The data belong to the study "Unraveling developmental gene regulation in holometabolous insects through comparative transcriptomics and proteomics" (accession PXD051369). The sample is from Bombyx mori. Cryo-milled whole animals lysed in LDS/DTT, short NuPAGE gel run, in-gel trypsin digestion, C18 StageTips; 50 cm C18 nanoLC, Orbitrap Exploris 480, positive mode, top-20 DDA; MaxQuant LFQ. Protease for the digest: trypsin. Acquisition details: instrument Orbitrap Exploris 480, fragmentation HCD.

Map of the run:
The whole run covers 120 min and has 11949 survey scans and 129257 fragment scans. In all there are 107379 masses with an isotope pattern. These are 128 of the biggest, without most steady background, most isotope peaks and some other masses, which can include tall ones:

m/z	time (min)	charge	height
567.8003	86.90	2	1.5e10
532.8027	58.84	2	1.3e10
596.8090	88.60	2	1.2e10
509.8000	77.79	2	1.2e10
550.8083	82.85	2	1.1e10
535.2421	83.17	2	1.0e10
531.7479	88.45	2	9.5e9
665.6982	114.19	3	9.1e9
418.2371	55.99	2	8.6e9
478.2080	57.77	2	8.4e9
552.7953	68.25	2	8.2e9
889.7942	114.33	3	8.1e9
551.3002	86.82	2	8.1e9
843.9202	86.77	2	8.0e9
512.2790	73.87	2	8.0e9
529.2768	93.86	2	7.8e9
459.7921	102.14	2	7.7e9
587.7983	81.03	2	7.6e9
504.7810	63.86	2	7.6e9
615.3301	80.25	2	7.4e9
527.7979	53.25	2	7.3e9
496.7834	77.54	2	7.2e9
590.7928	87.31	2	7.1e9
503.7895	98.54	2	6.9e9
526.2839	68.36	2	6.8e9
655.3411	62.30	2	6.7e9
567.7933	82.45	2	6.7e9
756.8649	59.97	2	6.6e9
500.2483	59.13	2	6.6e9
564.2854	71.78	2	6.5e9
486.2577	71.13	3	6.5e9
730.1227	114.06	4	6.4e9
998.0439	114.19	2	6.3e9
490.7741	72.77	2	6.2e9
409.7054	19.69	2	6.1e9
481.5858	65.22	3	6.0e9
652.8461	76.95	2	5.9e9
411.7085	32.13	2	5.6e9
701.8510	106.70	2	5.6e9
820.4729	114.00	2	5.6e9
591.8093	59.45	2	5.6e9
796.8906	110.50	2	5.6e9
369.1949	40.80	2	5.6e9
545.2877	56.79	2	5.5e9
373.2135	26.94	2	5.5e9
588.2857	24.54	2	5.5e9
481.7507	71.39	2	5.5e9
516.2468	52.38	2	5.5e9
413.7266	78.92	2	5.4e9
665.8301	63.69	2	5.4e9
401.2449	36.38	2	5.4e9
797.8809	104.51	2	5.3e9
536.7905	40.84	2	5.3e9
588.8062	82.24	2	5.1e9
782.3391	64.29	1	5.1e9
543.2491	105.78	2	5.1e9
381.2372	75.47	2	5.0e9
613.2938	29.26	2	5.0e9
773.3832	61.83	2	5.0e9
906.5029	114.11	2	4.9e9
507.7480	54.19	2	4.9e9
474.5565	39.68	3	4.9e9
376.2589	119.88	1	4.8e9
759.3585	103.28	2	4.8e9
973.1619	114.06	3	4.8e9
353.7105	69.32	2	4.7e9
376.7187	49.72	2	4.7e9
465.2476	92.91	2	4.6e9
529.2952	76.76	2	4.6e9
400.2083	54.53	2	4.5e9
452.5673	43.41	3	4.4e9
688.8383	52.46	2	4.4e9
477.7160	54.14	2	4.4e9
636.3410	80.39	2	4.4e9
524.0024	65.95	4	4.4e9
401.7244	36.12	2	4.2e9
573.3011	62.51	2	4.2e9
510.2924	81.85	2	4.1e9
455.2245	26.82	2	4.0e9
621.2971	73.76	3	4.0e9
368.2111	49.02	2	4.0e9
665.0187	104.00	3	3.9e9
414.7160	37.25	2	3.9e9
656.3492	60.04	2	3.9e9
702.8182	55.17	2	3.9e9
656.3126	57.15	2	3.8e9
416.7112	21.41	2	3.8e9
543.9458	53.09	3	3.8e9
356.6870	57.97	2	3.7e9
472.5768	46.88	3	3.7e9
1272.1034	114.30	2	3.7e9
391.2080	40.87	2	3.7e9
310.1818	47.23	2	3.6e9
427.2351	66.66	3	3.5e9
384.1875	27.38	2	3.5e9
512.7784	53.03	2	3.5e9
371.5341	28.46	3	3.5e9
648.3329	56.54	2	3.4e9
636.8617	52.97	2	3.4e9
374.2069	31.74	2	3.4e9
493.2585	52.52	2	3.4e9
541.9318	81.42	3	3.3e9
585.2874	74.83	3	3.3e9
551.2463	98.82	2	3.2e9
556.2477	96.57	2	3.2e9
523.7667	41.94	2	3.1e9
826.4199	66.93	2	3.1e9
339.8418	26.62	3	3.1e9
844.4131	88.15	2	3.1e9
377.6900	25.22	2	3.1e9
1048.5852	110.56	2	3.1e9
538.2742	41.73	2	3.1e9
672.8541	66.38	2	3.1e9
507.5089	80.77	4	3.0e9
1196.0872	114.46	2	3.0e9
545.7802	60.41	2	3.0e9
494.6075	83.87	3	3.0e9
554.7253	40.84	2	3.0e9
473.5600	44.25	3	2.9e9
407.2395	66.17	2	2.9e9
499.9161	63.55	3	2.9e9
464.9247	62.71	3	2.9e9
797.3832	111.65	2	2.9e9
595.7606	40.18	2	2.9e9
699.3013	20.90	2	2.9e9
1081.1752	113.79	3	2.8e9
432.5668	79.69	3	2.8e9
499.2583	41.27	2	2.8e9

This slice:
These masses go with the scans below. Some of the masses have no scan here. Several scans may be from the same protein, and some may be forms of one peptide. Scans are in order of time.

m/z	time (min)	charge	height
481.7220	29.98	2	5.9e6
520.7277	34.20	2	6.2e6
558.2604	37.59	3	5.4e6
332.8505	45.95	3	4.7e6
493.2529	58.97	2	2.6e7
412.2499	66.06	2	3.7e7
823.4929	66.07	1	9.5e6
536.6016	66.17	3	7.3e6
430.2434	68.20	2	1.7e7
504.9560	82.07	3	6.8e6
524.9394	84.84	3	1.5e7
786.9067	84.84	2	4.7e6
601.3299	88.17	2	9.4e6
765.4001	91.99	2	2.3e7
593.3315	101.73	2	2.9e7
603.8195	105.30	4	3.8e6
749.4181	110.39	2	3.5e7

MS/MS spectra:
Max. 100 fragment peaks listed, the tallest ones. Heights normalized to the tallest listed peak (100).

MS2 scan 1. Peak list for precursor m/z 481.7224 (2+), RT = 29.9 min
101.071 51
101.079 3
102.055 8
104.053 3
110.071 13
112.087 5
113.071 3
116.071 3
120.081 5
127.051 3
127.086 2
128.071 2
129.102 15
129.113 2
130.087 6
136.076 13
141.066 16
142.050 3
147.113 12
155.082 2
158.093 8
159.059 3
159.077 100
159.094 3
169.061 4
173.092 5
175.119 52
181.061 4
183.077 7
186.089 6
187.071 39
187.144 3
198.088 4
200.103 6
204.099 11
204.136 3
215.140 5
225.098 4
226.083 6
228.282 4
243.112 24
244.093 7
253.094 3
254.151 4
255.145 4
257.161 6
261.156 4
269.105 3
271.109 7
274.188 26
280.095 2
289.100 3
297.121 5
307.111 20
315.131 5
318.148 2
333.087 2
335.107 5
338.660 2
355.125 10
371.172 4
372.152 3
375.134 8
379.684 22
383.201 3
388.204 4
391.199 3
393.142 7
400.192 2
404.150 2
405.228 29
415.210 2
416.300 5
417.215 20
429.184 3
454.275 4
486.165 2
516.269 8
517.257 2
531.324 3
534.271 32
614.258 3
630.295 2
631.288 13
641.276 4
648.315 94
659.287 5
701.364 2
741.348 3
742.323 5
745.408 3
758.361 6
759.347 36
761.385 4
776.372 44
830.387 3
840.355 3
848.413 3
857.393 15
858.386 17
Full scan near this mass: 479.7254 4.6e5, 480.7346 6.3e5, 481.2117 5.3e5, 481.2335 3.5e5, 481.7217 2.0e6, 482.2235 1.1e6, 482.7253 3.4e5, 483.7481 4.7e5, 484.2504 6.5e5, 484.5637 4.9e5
ID: DAQNEMVR (prob. 0.99)
What each peak is: 175.119: y1; 274.188: y2; 405.228: y3; 534.271: y4; 648.315: y5; 776.372: y6; 187.071: b2; 315.131: b3; 158.093: y1-NH3; 257.161: y2-NH3; 388.204: y3-NH3; 631.288: y5-NH3; 758.361: y6-H2O; 759.347: y6-NH3; 379.684: y6-H2O 2+; 830.387: y7-NH3; 169.061: b2-H2O; 297.121: b3-H2O; 159.077: a2; 200.103: int. AQ; 226.083: int. NE-H2O; 244.093: int. NE; 372.152: int. QNE; 375.134: int. NEM; 101.071: imm Q; 102.055: imm E; 104.053: imm M; 112.087: imm R-NH3; 129.113: imm R

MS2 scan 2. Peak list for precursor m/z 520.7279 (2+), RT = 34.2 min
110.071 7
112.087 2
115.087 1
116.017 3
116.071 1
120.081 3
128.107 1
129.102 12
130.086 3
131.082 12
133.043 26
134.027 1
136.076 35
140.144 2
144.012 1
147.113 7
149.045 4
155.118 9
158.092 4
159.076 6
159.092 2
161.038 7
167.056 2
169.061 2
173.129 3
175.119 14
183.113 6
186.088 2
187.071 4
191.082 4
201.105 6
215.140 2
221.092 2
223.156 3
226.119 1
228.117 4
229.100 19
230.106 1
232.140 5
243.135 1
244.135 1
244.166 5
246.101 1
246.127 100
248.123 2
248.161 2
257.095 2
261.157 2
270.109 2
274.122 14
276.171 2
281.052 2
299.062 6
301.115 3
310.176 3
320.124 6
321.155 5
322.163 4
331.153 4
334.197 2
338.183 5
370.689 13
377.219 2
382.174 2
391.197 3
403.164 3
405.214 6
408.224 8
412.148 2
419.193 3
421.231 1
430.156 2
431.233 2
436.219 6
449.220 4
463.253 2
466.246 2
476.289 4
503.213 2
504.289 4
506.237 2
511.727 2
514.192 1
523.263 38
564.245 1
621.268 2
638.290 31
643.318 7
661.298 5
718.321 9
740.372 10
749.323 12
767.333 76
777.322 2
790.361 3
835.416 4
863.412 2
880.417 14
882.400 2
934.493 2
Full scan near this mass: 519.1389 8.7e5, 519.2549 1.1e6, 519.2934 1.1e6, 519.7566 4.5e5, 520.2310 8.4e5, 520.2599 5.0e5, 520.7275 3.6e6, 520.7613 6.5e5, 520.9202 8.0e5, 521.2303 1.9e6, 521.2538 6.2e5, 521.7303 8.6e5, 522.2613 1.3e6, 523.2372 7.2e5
ID: C(cam)LEDGQYR (prob. 0.99)
What each peak is: 175.119: y1; 338.183: y2; 466.246: y3; 523.263: y4; 638.290: y5; 767.333: y6; 880.417: y7; 274.122: b2; 403.164: b3; 158.092: y1-NH3; 321.155: y2-NH3; 449.220: y3-NH3; 506.237: y4-NH3; 621.268: y5-NH3; 749.323: y6-H2O; 133.043: a1; 246.127: a2; 511.727: precursor-H2O 2+; 186.088: int. GQ; 215.140: int. LE-CO; 243.135: int. LE; 301.115: int. DGQ; 430.156: int. EDGQ; 112.087: imm R-NH3; 136.076: imm Y

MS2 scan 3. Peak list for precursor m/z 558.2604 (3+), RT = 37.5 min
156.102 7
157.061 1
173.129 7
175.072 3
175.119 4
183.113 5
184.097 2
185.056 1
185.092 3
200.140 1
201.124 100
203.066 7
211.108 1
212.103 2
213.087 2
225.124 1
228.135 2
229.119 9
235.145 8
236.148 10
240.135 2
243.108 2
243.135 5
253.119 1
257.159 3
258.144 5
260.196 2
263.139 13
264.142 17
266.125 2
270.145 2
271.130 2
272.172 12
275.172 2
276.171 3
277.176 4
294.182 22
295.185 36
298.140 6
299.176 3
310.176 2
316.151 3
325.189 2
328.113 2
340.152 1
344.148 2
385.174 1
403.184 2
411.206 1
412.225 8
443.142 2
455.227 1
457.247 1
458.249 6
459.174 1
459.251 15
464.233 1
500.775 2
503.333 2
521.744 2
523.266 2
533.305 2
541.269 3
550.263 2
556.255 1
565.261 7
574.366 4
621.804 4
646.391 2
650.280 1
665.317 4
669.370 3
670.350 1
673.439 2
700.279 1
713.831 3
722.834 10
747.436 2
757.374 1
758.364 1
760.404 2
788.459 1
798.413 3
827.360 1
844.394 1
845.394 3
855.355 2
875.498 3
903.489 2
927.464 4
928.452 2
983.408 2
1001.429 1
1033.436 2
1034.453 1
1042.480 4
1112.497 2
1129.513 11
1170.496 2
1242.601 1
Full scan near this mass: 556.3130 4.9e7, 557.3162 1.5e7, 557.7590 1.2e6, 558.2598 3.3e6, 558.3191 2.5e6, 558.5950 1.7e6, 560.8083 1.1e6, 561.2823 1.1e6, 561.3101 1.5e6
ID: DIDSLSDEEKEHQK (prob. 0.99)
What each peak is: 275.172: y2; 412.225: y3; 541.269: y4; 669.370: y5; 798.413: y6; 927.464: y7; 464.233: y7 2+; 1042.480: y8; 521.744: y8 2+; 1129.513: y9; 565.261: y9 2+; 1242.601: y10; 621.804: y10 2+; 665.317: y11 2+; 722.834: y12 2+; 229.119: b2; 344.148: b3; 257.159: y2-H2O; 258.144: y2-NH3; 523.266: y4-H2O; 455.227: y7-H2O 2+; 1112.497: y9-NH3; 556.255: y9-H2O 2+; 713.831: y12-H2O 2+; 211.108: b2-H2O; 201.124: a2; 316.151: a3; 175.072: int. DS-CO; 185.056: int. DS-H2O; 203.066: int. DS; 266.125: int. HQ; 403.184: int. DSLS

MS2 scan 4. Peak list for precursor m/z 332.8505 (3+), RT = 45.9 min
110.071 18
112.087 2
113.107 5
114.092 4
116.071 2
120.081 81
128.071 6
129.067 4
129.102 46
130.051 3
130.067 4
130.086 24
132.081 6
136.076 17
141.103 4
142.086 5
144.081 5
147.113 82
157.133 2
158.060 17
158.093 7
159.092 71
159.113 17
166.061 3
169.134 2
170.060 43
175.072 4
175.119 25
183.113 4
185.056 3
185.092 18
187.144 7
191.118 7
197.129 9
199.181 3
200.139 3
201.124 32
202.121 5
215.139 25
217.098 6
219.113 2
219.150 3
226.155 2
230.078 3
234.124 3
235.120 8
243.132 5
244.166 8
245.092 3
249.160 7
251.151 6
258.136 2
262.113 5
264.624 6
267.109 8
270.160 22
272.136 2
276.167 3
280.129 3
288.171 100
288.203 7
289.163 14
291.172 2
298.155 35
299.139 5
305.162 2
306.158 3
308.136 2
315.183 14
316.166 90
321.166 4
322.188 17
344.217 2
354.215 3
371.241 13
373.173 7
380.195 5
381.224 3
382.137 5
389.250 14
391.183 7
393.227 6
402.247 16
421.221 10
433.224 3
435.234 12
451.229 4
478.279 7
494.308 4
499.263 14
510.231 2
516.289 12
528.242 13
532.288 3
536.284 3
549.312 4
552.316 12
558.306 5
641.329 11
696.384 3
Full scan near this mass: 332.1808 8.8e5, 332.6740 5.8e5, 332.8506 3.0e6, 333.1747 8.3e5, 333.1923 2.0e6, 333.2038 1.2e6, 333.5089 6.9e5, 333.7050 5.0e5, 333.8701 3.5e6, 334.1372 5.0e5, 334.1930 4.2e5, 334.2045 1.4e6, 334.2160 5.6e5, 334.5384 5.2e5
ID: IEILHEDK (prob. 0.95)
What each peak is: 147.113: y1; 391.183: y3; 528.242: y4; 264.624: y4 2+; 641.329: y5; 321.166: y5 2+; 243.132: b2; 129.102: y1-H2O; 130.086: y1-NH3; 373.173: y3-H2O; 510.231: y4-H2O; 433.224: y7-H2O 2+; 215.139: a2; 110.071: imm H
Looks chimeric with: DSVFAPHPK, 3+, precursor 333.18. Ions: 244.166: y2; 381.224: y3; 478.279: y4; 549.312: y5; 696.384: y6

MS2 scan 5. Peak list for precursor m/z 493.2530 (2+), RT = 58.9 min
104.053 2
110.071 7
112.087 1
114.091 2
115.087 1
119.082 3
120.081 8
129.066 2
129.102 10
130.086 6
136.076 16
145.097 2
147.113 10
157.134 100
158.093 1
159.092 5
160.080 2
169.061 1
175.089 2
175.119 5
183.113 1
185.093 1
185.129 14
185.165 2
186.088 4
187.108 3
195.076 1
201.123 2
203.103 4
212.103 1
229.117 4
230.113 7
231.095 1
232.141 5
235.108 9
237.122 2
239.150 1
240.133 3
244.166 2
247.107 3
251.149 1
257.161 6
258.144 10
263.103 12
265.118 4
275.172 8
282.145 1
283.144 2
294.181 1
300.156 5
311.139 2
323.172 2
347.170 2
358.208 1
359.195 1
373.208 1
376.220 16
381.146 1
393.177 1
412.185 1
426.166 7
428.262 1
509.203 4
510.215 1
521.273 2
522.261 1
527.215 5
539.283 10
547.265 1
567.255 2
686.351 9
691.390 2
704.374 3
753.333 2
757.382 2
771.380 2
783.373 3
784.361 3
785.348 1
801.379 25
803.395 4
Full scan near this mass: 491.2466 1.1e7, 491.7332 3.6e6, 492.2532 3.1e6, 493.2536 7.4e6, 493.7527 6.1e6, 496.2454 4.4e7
ID: AIDFYTQK (prob. 0.99)
What each peak is: 147.113: y1; 275.172: y2; 376.220: y3; 539.283: y4; 686.351: y5; 801.379: y6; 185.129: b2; 300.156: b3; 129.102: y1-H2O; 130.086: y1-NH3; 257.161: y2-H2O; 258.144: y2-NH3; 358.208: y3-H2O; 359.195: y3-NH3; 521.273: y4-H2O; 522.261: y4-NH3; 783.373: y6-H2O; 282.145: b3-H2O; 157.134: a2; 201.123: int. ID-CO; 212.103: int. TQ-H2O; 229.117: int. ID; 230.113: int. TQ; 235.108: int. DF-CO; 237.122: int. YT-CO; 247.107: int. YT-H2O; 263.103: int. DF; 265.118: int. YT; 283.144: int. FY-CO; 311.139: int. FY; 393.177: int. YTQ; 412.185: int. FYT; 426.166: int. DFY; 527.215: int. DFYT; 120.081: imm F; 136.076: imm Y

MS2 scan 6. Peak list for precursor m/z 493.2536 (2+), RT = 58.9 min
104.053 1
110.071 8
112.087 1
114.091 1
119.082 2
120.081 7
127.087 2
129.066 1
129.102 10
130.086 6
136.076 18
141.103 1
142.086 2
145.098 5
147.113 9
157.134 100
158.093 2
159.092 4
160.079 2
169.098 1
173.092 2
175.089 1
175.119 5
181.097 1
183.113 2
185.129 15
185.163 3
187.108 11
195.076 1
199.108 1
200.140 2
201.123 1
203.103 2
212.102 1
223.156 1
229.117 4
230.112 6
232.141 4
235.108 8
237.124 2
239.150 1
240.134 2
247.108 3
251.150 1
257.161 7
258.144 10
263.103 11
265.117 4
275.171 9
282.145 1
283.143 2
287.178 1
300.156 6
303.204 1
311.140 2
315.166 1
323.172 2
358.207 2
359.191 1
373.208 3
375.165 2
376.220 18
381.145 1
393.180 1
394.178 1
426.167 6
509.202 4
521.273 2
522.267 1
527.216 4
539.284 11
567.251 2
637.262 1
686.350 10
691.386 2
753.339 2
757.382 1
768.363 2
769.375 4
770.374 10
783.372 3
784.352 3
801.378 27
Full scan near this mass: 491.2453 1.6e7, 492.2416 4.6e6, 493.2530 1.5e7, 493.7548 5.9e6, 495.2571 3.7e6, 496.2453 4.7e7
Same precursor as scan 5 and at about the same time. Shared peaks include scan 5's b2, b3, y1, y2, y3, y4, y5 and y6.
ID: AIDFYTQK (prob. 0.99)
What each peak is: 147.113: y1; 275.171: y2; 376.220: y3; 539.284: y4; 686.350: y5; 801.378: y6; 185.129: b2; 300.156: b3; 129.102: y1-H2O; 130.086: y1-NH3; 257.161: y2-H2O; 258.144: y2-NH3; 358.207: y3-H2O; 359.191: y3-NH3; 521.273: y4-H2O; 783.372: y6-H2O; 784.352: y6-NH3; 282.145: b3-H2O; 157.134: a2; 201.123: int. ID-CO; 212.102: int. TQ-H2O; 229.117: int. ID; 230.112: int. TQ; 235.108: int. DF-CO; 237.124: int. YT-CO; 247.108: int. YT-H2O; 263.103: int. DF; 265.117: int. YT; 283.143: int. FY-CO; 311.140: int. FY; 375.165: int. YTQ-H2O; 393.180: int. YTQ; 426.167: int. DFY; 527.216: int. DFYT; 120.081: imm F; 136.076: imm Y

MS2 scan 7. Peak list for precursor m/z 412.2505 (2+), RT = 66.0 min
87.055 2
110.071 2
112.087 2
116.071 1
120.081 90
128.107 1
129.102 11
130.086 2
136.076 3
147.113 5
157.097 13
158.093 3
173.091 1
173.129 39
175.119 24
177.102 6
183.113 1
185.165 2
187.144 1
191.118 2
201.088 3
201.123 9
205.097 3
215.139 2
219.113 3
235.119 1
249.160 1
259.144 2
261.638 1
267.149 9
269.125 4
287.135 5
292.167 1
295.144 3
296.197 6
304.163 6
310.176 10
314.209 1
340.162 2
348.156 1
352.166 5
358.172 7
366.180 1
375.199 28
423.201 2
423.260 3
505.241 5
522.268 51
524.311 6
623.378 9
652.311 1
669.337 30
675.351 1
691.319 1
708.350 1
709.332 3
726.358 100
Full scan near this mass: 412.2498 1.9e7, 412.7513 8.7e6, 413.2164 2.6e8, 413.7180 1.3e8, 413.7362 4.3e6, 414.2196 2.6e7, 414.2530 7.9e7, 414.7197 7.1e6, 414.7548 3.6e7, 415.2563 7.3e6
ID: SLVTLYK (prob. 0.98)
What each peak is: 147.113: y1; 310.176: y2; 423.260: y3; 524.311: y4; 623.378: y5; 201.123: b2; 129.102: y1-H2O; 130.086: y1-NH3; 292.167: y2-H2O; 183.113: b2-H2O; 173.129: a2; 136.076: imm Y
Looks chimeric with: VGFFAER, 2+, precursor 413.22. Ions: 157.097: b2; 175.119: y1; 304.163: b3; 375.199: y3; 522.268: y4; 669.337: y5; 726.358: y6

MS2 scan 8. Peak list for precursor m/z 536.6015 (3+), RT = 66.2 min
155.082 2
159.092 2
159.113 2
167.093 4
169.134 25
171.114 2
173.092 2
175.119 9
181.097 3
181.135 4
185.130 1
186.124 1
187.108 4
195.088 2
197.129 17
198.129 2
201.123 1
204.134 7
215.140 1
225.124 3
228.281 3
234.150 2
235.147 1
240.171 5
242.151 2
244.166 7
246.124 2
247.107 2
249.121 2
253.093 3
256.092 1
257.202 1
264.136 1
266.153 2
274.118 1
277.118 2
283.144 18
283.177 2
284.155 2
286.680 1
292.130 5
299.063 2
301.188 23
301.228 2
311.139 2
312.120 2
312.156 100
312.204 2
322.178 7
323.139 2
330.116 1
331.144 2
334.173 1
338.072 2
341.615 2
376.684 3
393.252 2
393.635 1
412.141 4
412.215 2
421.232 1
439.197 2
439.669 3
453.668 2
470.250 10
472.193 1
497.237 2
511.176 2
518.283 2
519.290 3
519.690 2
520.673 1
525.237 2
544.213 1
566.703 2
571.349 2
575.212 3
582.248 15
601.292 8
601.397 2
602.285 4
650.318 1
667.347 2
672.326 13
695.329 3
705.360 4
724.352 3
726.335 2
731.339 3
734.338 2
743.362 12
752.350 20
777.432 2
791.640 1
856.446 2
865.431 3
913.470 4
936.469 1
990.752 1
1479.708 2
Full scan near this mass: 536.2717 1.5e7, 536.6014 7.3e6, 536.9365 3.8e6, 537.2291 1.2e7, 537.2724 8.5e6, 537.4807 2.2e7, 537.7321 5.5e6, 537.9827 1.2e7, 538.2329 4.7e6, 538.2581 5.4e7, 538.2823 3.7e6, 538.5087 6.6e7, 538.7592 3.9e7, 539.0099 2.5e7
ID: HGGC(cam)LGLGLAAMGTHR (prob. 0.99)
What each peak is: 175.119: y1; 470.250: y4; 601.292: y5; 672.326: y6; 743.362: y7; 856.446: y8; 913.470: y9; 195.088: b2; 412.141: b4; 582.248: b6; 695.329: b7; 752.350: b8; 376.684: b8 2+; 865.431: b9; 936.469: b10; 726.335: y7-NH3; 734.338: b8-H2O; 167.093: a2; 242.151: int. GLA; 331.144: int. GC(cam)L

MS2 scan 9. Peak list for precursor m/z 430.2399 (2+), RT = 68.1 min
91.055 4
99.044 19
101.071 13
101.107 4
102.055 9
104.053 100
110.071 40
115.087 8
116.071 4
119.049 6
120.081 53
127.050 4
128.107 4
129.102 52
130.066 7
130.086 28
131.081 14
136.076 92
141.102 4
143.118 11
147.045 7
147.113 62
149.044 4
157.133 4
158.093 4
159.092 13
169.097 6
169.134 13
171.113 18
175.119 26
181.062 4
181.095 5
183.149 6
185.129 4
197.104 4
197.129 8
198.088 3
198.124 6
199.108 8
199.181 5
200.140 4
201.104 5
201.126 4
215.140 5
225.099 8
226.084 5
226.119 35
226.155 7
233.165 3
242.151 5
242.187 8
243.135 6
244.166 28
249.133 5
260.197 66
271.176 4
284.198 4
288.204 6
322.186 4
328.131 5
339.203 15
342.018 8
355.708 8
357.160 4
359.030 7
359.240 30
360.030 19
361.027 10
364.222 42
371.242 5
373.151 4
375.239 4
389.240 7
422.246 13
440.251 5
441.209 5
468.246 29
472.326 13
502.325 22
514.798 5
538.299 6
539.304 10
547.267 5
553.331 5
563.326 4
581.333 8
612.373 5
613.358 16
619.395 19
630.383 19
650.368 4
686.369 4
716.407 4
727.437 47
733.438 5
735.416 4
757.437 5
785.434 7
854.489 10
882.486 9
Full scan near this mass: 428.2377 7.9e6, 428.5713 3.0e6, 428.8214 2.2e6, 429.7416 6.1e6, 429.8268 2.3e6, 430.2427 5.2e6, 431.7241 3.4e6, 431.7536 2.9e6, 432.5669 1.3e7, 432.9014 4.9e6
ID: MPQLELK with an M+1 precursor (prob. 0.90)
What each peak is: 147.113: y1; 260.197: y2; 389.240: y3; 502.325: y4; 630.383: y5; 727.437: y6; 364.222: y6 2+; 357.160: b3; 129.102: y1-H2O; 130.086: y1-NH3; 242.187: y2-H2O; 612.373: y5-H2O; 613.358: y5-NH3; 355.708: y6-NH3 2+; 201.104: a2; 339.203: int. PQL; 468.246: int. PQLE; 581.333: int. PQLEL; 101.071: imm Q; 101.107: imm K; 102.055: imm E; 104.053: imm M

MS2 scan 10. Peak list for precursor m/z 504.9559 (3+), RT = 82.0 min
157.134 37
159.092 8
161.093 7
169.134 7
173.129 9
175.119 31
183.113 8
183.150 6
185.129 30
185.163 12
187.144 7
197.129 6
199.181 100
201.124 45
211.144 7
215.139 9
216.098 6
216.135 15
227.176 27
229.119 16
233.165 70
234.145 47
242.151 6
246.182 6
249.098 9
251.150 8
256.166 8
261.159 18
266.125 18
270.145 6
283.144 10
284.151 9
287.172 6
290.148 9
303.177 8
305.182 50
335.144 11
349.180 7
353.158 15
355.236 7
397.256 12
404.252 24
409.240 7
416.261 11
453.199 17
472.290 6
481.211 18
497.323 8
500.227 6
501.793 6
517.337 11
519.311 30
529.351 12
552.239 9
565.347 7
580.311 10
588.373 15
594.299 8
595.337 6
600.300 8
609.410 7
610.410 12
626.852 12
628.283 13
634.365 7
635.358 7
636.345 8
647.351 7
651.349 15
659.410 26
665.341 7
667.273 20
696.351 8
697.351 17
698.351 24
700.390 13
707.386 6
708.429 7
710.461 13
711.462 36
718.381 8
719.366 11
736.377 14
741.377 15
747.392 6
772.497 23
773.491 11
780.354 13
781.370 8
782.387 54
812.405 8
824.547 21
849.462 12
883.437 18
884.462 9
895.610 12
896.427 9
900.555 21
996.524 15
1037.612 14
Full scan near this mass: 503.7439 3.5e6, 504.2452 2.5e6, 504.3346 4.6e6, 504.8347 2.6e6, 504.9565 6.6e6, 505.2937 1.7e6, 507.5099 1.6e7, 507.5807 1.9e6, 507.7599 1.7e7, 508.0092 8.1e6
ID: IFSQHQLAALVASK (prob. 0.99)
What each peak is: 234.145: y2; 305.182: y3; 404.252: y4; 517.337: y5; 588.373: y6; 659.410: y7; 772.497: y8; 900.555: y9; 1037.612: y10; 519.311: y10 2+; 626.852: y12 2+; 700.390: y13 2+; 261.159: b2; 741.377: b6; 996.524: b9; 216.135: y2-H2O; 287.172: y3-H2O; 233.165: a2; 256.166: int. LAA; 335.144: int. SQH-H2O; 353.158: int. SQH; 355.236: int. AALV; 500.227: int. FSQH

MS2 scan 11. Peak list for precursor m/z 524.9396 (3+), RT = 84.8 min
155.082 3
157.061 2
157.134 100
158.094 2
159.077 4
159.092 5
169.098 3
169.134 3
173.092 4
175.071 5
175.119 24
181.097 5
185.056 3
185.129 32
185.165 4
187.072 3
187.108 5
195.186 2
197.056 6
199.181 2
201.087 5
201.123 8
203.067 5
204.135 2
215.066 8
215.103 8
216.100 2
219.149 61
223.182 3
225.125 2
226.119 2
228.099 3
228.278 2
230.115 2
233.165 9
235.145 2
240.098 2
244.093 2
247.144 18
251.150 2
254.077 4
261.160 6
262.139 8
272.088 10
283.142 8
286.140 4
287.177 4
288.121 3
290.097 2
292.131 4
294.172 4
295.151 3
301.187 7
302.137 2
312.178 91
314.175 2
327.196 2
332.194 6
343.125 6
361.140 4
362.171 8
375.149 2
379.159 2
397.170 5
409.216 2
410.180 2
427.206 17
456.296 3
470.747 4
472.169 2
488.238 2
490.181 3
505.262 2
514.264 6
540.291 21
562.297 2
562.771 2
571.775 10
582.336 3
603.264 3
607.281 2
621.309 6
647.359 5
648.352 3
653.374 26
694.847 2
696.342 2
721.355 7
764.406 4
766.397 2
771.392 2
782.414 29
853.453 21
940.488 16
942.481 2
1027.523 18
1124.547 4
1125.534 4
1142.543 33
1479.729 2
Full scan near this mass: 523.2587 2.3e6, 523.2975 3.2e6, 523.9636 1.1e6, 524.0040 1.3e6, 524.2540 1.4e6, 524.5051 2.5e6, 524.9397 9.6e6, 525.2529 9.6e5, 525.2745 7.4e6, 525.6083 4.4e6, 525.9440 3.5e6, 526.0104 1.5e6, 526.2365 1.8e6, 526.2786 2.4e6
ID: ALFVDSSAELIDHR (prob. 0.99)
What each peak is: 175.119: y1; 312.178: y2; 427.206: y3; 540.291: y4; 653.374: y5; 327.196: y5 2+; 782.414: y6; 853.453: y7; 940.488: y8; 470.747: y8 2+; 1027.523: y9; 514.264: y9 2+; 1142.543: y10; 571.775: y10 2+; 621.309: y11 2+; 694.847: y12 2+; 185.129: b2; 332.194: b3; 158.094: y1-NH3; 295.151: y2-NH3; 410.180: y3-NH3; 262.139: y4-NH3 2+; 764.406: y6-H2O; 505.262: y9-H2O 2+; 1124.547: y10-H2O; 1125.534: y10-NH3; 562.771: y10-H2O 2+; 157.134: a2; 157.061: int. SS-H2O; 159.077: int. SA; 173.092: int. AE-CO; 175.071: int. SS; 185.056: int. DS-H2O; 187.108: int. VD-CO; 201.087: int. AE; 203.067: int. DS; 215.103: int. VD; 219.149: int. FV-CO; 233.165: int. LF-CO; 247.144: int. FV; 261.160: int. LF; 272.088: int. DSS-H2O; 288.121: int. SAE; 290.097: int. DSS; 302.137: int. VDS; 362.171: int. FVD; 375.149: int. SSAE

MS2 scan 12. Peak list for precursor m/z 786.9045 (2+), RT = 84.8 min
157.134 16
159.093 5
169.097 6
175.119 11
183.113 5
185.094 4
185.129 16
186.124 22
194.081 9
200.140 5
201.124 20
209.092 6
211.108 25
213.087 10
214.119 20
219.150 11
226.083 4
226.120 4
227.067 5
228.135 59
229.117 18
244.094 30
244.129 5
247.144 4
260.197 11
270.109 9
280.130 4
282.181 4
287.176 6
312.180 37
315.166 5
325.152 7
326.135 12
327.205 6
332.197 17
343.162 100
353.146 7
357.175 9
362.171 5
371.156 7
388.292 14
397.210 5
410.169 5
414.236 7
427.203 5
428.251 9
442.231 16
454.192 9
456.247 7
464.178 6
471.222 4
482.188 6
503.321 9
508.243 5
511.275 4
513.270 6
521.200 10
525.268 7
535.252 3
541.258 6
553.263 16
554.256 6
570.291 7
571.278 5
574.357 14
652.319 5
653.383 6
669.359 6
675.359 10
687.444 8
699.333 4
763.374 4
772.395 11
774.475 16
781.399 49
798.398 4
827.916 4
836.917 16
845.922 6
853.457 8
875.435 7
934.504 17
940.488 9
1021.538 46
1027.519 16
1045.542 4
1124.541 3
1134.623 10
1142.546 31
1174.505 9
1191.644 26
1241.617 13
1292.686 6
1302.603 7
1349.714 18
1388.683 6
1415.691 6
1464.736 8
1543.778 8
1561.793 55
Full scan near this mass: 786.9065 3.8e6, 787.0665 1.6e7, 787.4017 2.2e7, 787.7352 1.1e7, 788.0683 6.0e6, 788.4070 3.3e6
Same neutral mass as scan 11, in a different charge state and at about the same time. The peaks in common include that scan's b3, y1, y2, y3, y7, y8, y9 and y10.
ID: ALFVDSSAELIDHR (prob. 0.99)
What each peak is: 175.119: y1; 312.180: y2; 427.203: y3; 853.457: y7; 940.488: y8; 1027.519: y9; 1142.546: y10; 1241.617: y11; 1388.683: y12; 185.129: b2; 332.197: b3; 1124.541: y10-H2O; 157.134: a2
Looks chimeric with: VQDLNVEPDGTGLSC(cam)SLADKIK, 3+, precursor 787.07. Ions: 228.135: b2; 260.197: y2; 343.162: b3; 388.292: y3; 456.247: b4; 503.321: y4; 570.291: b5; 574.357: y5; 669.359: b6; 687.444: y6; 774.475: y7; 798.398: b7; 934.504: y8; 1021.538: y9; 1134.623: y10; 1191.644: y11; 1292.686: y12; 1349.714: y13; 1464.736: y14; 1561.793: y15

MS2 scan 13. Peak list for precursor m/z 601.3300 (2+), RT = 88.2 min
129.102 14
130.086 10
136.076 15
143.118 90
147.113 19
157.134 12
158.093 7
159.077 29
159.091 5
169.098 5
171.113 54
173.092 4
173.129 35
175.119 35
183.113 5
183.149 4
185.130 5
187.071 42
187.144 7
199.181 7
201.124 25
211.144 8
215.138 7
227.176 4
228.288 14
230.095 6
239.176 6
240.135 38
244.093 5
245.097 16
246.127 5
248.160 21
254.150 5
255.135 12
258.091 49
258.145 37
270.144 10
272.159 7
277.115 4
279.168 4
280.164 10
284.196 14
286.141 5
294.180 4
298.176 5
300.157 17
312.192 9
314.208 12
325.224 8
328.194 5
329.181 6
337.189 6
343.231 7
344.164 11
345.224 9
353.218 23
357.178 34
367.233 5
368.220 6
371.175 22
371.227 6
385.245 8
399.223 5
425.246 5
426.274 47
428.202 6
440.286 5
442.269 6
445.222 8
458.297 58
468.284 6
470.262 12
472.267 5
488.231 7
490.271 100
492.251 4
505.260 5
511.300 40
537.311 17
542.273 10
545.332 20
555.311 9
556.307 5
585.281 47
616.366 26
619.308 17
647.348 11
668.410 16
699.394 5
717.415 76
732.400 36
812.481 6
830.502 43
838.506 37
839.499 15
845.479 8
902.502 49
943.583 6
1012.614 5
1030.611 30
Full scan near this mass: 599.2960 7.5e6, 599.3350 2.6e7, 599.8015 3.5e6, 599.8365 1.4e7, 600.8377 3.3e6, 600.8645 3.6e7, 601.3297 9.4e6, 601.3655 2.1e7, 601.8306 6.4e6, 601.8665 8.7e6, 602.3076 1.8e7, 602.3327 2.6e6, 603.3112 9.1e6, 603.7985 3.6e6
ID: DAIGLLEPM(ox)VK (prob. 0.99)
What each peak is: 147.113: y1; 490.271: y4; 619.308: y5; 732.400: y6; 845.479: y7; 902.502: y8; 187.071: b2; 300.157: b3; 357.178: b4; 470.262: b5; 129.102: y1-H2O; 130.086: y1-NH3; 426.274: y4-CH4SO; 555.311: y5-CH4SO; 838.506: y8-CH4SO; 159.077: a2; 272.159: a3; 329.181: a4; 442.269: a5; 284.196: int. IGL; 344.164: int. PM(ox)V
Looks chimeric with: AVSLLTASPLTK, 2+, precursor 600.87. Ions: 171.113: b2; 248.160: y2; 258.145: b3; 371.227: b4; 458.297: y4; 545.332: y5; 616.366: y6; 717.415: y7; 830.502: y8; 943.583: y9; 1030.611: y10

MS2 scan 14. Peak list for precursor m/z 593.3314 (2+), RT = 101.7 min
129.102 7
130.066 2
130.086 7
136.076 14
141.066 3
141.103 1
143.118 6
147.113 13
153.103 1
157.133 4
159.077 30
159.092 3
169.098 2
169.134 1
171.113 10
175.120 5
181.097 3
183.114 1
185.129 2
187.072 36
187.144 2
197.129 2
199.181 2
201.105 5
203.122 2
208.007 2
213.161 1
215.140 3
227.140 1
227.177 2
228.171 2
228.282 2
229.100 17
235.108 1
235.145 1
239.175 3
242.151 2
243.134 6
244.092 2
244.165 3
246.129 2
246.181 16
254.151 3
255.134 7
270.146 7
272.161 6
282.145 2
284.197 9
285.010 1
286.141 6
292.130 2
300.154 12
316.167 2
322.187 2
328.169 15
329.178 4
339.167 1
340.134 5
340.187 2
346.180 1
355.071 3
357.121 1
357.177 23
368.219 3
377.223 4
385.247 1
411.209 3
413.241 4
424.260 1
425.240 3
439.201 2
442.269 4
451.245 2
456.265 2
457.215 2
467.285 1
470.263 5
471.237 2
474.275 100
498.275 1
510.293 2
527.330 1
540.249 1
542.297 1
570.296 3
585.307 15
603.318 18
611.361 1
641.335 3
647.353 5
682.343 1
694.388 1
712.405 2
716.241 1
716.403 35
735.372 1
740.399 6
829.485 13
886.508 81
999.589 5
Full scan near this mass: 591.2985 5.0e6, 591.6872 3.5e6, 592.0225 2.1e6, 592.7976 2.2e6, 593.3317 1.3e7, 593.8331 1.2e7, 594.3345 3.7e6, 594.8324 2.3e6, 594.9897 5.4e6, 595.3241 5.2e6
Compared with scan 13, this peptide measures about 16.00 Da lighter. The peaks in common include that scan's b2, b3, b4, b5 and y1. Moved by the same mass: scan 13's y4 to 474.275, y5 to 603.318, y6 to 716.403, y7 to 829.485, y8 to 886.508.
ID: DAIGLLEPMVK (prob. 0.99)
What each peak is: 147.113: y1; 246.181: y2; 377.223: y3; 474.275: y4; 603.318: y5; 716.403: y6; 829.485: y7; 886.508: y8; 999.589: y9; 187.072: b2; 300.154: b3; 357.177: b4; 470.263: b5; 129.102: y1-H2O; 130.086: y1-NH3; 228.171: y2-H2O; 456.265: y4-H2O; 585.307: y5-H2O; 282.145: b3-H2O; 339.167: b4-H2O; 159.077: a2; 272.161: a3; 442.269: a5; 143.118: int. IG-CO; 157.133: int. AI-CO; 171.113: int. IG; 185.129: int. AI; 199.181: int. LL-CO; 201.105: int. PM-CO; 215.140: int. LE-CO; 227.177: int. LL; 229.100: int. PM; 242.151: int. AIG; 243.134: int. LE; 284.197: int. IGL; 328.169: int. PMV; 340.187: int. LEP; 413.241: int. GLLE; 457.215: int. EPMV

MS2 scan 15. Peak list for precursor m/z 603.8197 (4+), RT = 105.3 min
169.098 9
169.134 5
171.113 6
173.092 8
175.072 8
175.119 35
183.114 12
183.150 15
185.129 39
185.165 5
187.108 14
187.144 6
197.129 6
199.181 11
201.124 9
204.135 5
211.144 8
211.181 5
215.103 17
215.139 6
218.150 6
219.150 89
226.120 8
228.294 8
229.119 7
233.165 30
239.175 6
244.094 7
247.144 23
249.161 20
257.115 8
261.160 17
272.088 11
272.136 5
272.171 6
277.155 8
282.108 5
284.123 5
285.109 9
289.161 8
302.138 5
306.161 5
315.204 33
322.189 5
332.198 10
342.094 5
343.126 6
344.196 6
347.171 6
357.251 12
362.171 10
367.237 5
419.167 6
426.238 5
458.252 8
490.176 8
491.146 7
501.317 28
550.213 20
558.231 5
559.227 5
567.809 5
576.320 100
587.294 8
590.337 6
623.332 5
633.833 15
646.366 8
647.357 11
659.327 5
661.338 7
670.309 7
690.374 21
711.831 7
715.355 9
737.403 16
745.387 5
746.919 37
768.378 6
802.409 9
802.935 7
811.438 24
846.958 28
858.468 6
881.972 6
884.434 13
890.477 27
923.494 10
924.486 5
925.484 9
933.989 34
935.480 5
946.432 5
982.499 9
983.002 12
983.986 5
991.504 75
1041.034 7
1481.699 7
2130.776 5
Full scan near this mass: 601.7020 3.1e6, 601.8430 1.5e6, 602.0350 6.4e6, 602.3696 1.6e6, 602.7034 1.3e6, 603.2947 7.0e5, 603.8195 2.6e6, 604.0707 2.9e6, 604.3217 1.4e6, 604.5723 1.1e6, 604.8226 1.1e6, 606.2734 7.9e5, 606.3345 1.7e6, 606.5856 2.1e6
Against scan 11, the neutral mass is about 839.45 Da heavier. The peaks in common include scan 11's b2, b3 and y1. Moved by the same mass, divided by the ion's charge: that scan's y5 2+ to 746.919 (y12 2+ here), y8 2+ to 890.477 (y15 2+ here), y9 2+ to 933.989 (y16 2+ here), y10 2+ to 991.504 (y17 2+ here), y11 2+ to 1041.034 (y18 2+ here).
ID: ALFVDSSAELIDHRLEDIVNR (prob. 0.99)
What each peak is: 175.119: y1; 289.161: y2; 501.317: y4; 745.387: y6; 858.468: y7; 576.320: y9 2+; 633.833: y10 2+; 690.374: y11 2+; 746.919: y12 2+; 811.438: y13 2+; 846.958: y14 2+; 890.477: y15 2+; 933.989: y16 2+; 991.504: y17 2+; 661.338: y17 3+; 1041.034: y18 2+; 185.129: b2; 332.198: b3; 272.136: y2-NH3; 567.809: y9-NH3 2+; 802.935: y13-NH3 2+; 925.484: y16-NH3 2+; 982.499: y17-H2O 2+; 983.002: y17-NH3 2+; 175.072: int. SS; 187.108: int. VD-CO; 201.124: int. ID-CO; 215.103: int. VD; 219.150: int. FV-CO; 229.119: int. ID; 233.165: int. LF-CO; 247.144: int. FV; 261.160: int. LF; 284.123: int. VDS-H2O; 302.138: int. VDS; 362.171: int. FVD

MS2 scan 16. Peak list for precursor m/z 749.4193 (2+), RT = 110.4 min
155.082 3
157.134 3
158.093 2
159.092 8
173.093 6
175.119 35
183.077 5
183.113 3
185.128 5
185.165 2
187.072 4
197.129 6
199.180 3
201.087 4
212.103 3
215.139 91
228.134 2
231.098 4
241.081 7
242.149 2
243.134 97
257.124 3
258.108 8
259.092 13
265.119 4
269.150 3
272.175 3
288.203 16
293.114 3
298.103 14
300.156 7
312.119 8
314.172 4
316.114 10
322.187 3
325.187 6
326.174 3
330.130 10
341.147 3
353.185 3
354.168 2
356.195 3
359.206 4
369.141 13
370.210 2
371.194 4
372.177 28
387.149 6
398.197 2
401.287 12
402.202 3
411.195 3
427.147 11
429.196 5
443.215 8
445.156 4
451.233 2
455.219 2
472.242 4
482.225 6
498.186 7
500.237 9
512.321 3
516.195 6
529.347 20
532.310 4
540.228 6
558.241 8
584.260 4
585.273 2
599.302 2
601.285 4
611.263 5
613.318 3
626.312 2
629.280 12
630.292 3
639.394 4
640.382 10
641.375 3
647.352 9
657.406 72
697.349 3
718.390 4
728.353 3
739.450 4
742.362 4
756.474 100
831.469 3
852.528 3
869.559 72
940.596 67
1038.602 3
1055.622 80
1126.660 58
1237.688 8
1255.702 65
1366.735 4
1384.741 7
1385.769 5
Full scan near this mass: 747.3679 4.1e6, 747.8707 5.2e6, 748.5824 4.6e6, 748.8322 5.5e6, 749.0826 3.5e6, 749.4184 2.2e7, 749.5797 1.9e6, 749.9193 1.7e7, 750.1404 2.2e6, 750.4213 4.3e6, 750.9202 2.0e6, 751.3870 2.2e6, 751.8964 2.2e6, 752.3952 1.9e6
ID: LEEADALVQQLLR (prob. 0.99)
What each peak is: 175.119: y1; 288.203: y2; 401.287: y3; 529.347: y4; 657.406: y5; 756.474: y6; 869.559: y7; 940.596: y8; 1055.622: y9; 1126.660: y10; 1255.702: y11; 1384.741: y12; 243.134: b2; 372.177: b3; 443.215: b4; 558.241: b5; 629.280: b6; 742.362: b7; 158.093: y1-NH3; 512.321: y4-NH3; 640.382: y5-NH3; 739.450: y6-NH3; 852.528: y7-NH3; 1038.602: y9-NH3; 1237.688: y11-H2O; 1366.735: y12-H2O; 354.168: b3-H2O; 540.228: b5-H2O; 611.263: b6-H2O; 215.139: a2; 601.285: a6; 157.134: int. AL-CO; 173.093: int. EA-CO; 183.077: int. EA-H2O; 185.128: int. AL; 187.072: int. AD; 201.087: int. EA; 228.134: int. VQ; 231.098: int. EE-CO; 241.081: int. EE-H2O; 242.149: int. QL; 257.124: int. QQ; 258.108: int. ADA; 259.092: int. EE; 298.103: int. EAD-H2O; 300.156: int. DAL; 312.119: int. EEA-H2O; 316.114: int. EAD; 330.130: int. EEA; 356.195: int. VQQ; 370.210: int. QQL; 371.194: int. ADAL; 387.149: int. EADA; 445.156: int. EEAD

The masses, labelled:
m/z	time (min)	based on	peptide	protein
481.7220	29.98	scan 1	DAQNEMVR	26S proteasome non-ATPase regulatory subunit 1 (A0A8R2AM35)
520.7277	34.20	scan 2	C(cam)LEDGQYR	26S proteasome non-ATPase regulatory subunit 1 (A0A8R2AM35)
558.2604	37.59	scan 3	DIDSLSDEEKEHQK	26S proteasome non-ATPase regulatory subunit 1 (A0A8R2AM35)
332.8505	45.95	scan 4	IEILHEDK	26S proteasome non-ATPase regulatory subunit 1 (A0A8R2AM35)
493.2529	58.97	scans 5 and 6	AIDFYTQK	26S proteasome non-ATPase regulatory subunit 1 (A0A8R2AM35)
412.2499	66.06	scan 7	SLVTLYK	26S proteasome non-ATPase regulatory subunit 1 (A0A8R2AM35)
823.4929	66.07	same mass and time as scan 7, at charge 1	SLVTLYK	26S proteasome non-ATPase regulatory subunit 1 (A0A8R2AM35)
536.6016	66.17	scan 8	HGGC(cam)LGLGLAAMGTHR	26S proteasome non-ATPase regulatory subunit 1 (A0A8R2AM35)
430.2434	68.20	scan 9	MPQLELK with an M+1 precursor	26S proteasome non-ATPase regulatory subunit 1 (A0A8R2AM35)
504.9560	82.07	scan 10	IFSQHQLAALVASK	26S proteasome non-ATPase regulatory subunit 1 (A0A8R2AM35)
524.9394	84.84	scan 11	ALFVDSSAELIDHR	26S proteasome non-ATPase regulatory subunit 1 (A0A8R2AM35)
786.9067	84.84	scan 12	ALFVDSSAELIDHR	26S proteasome non-ATPase regulatory subunit 1 (A0A8R2AM35)
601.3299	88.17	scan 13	DAIGLLEPM(ox)VK	26S proteasome non-ATPase regulatory subunit 1 (A0A8R2AM35)
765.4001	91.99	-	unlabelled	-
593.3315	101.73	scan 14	DAIGLLEPMVK	26S proteasome non-ATPase regulatory subunit 1 (A0A8R2AM35)
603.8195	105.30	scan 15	ALFVDSSAELIDHRLEDIVNR	26S proteasome non-ATPase regulatory subunit 1 (A0A8R2AM35)
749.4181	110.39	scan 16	LEEADALVQQLLR	26S proteasome non-ATPase regulatory subunit 1 (A0A8R2AM35)

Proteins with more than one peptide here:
- Scans 1, 2, 3, 4, 5, 6, 7, 8, 9, 10, 11, 12, 13, 14, 15 and 16: 13 peptides of 26S proteasome non-ATPase regulatory subunit 1 (A0A8R2AM35). These scans cover residues 46-67, 105-112, 115-135, 140-147, 199-205, 311-324, 471-494, 564-576, 671-681 and 802-808 of its 995 residues.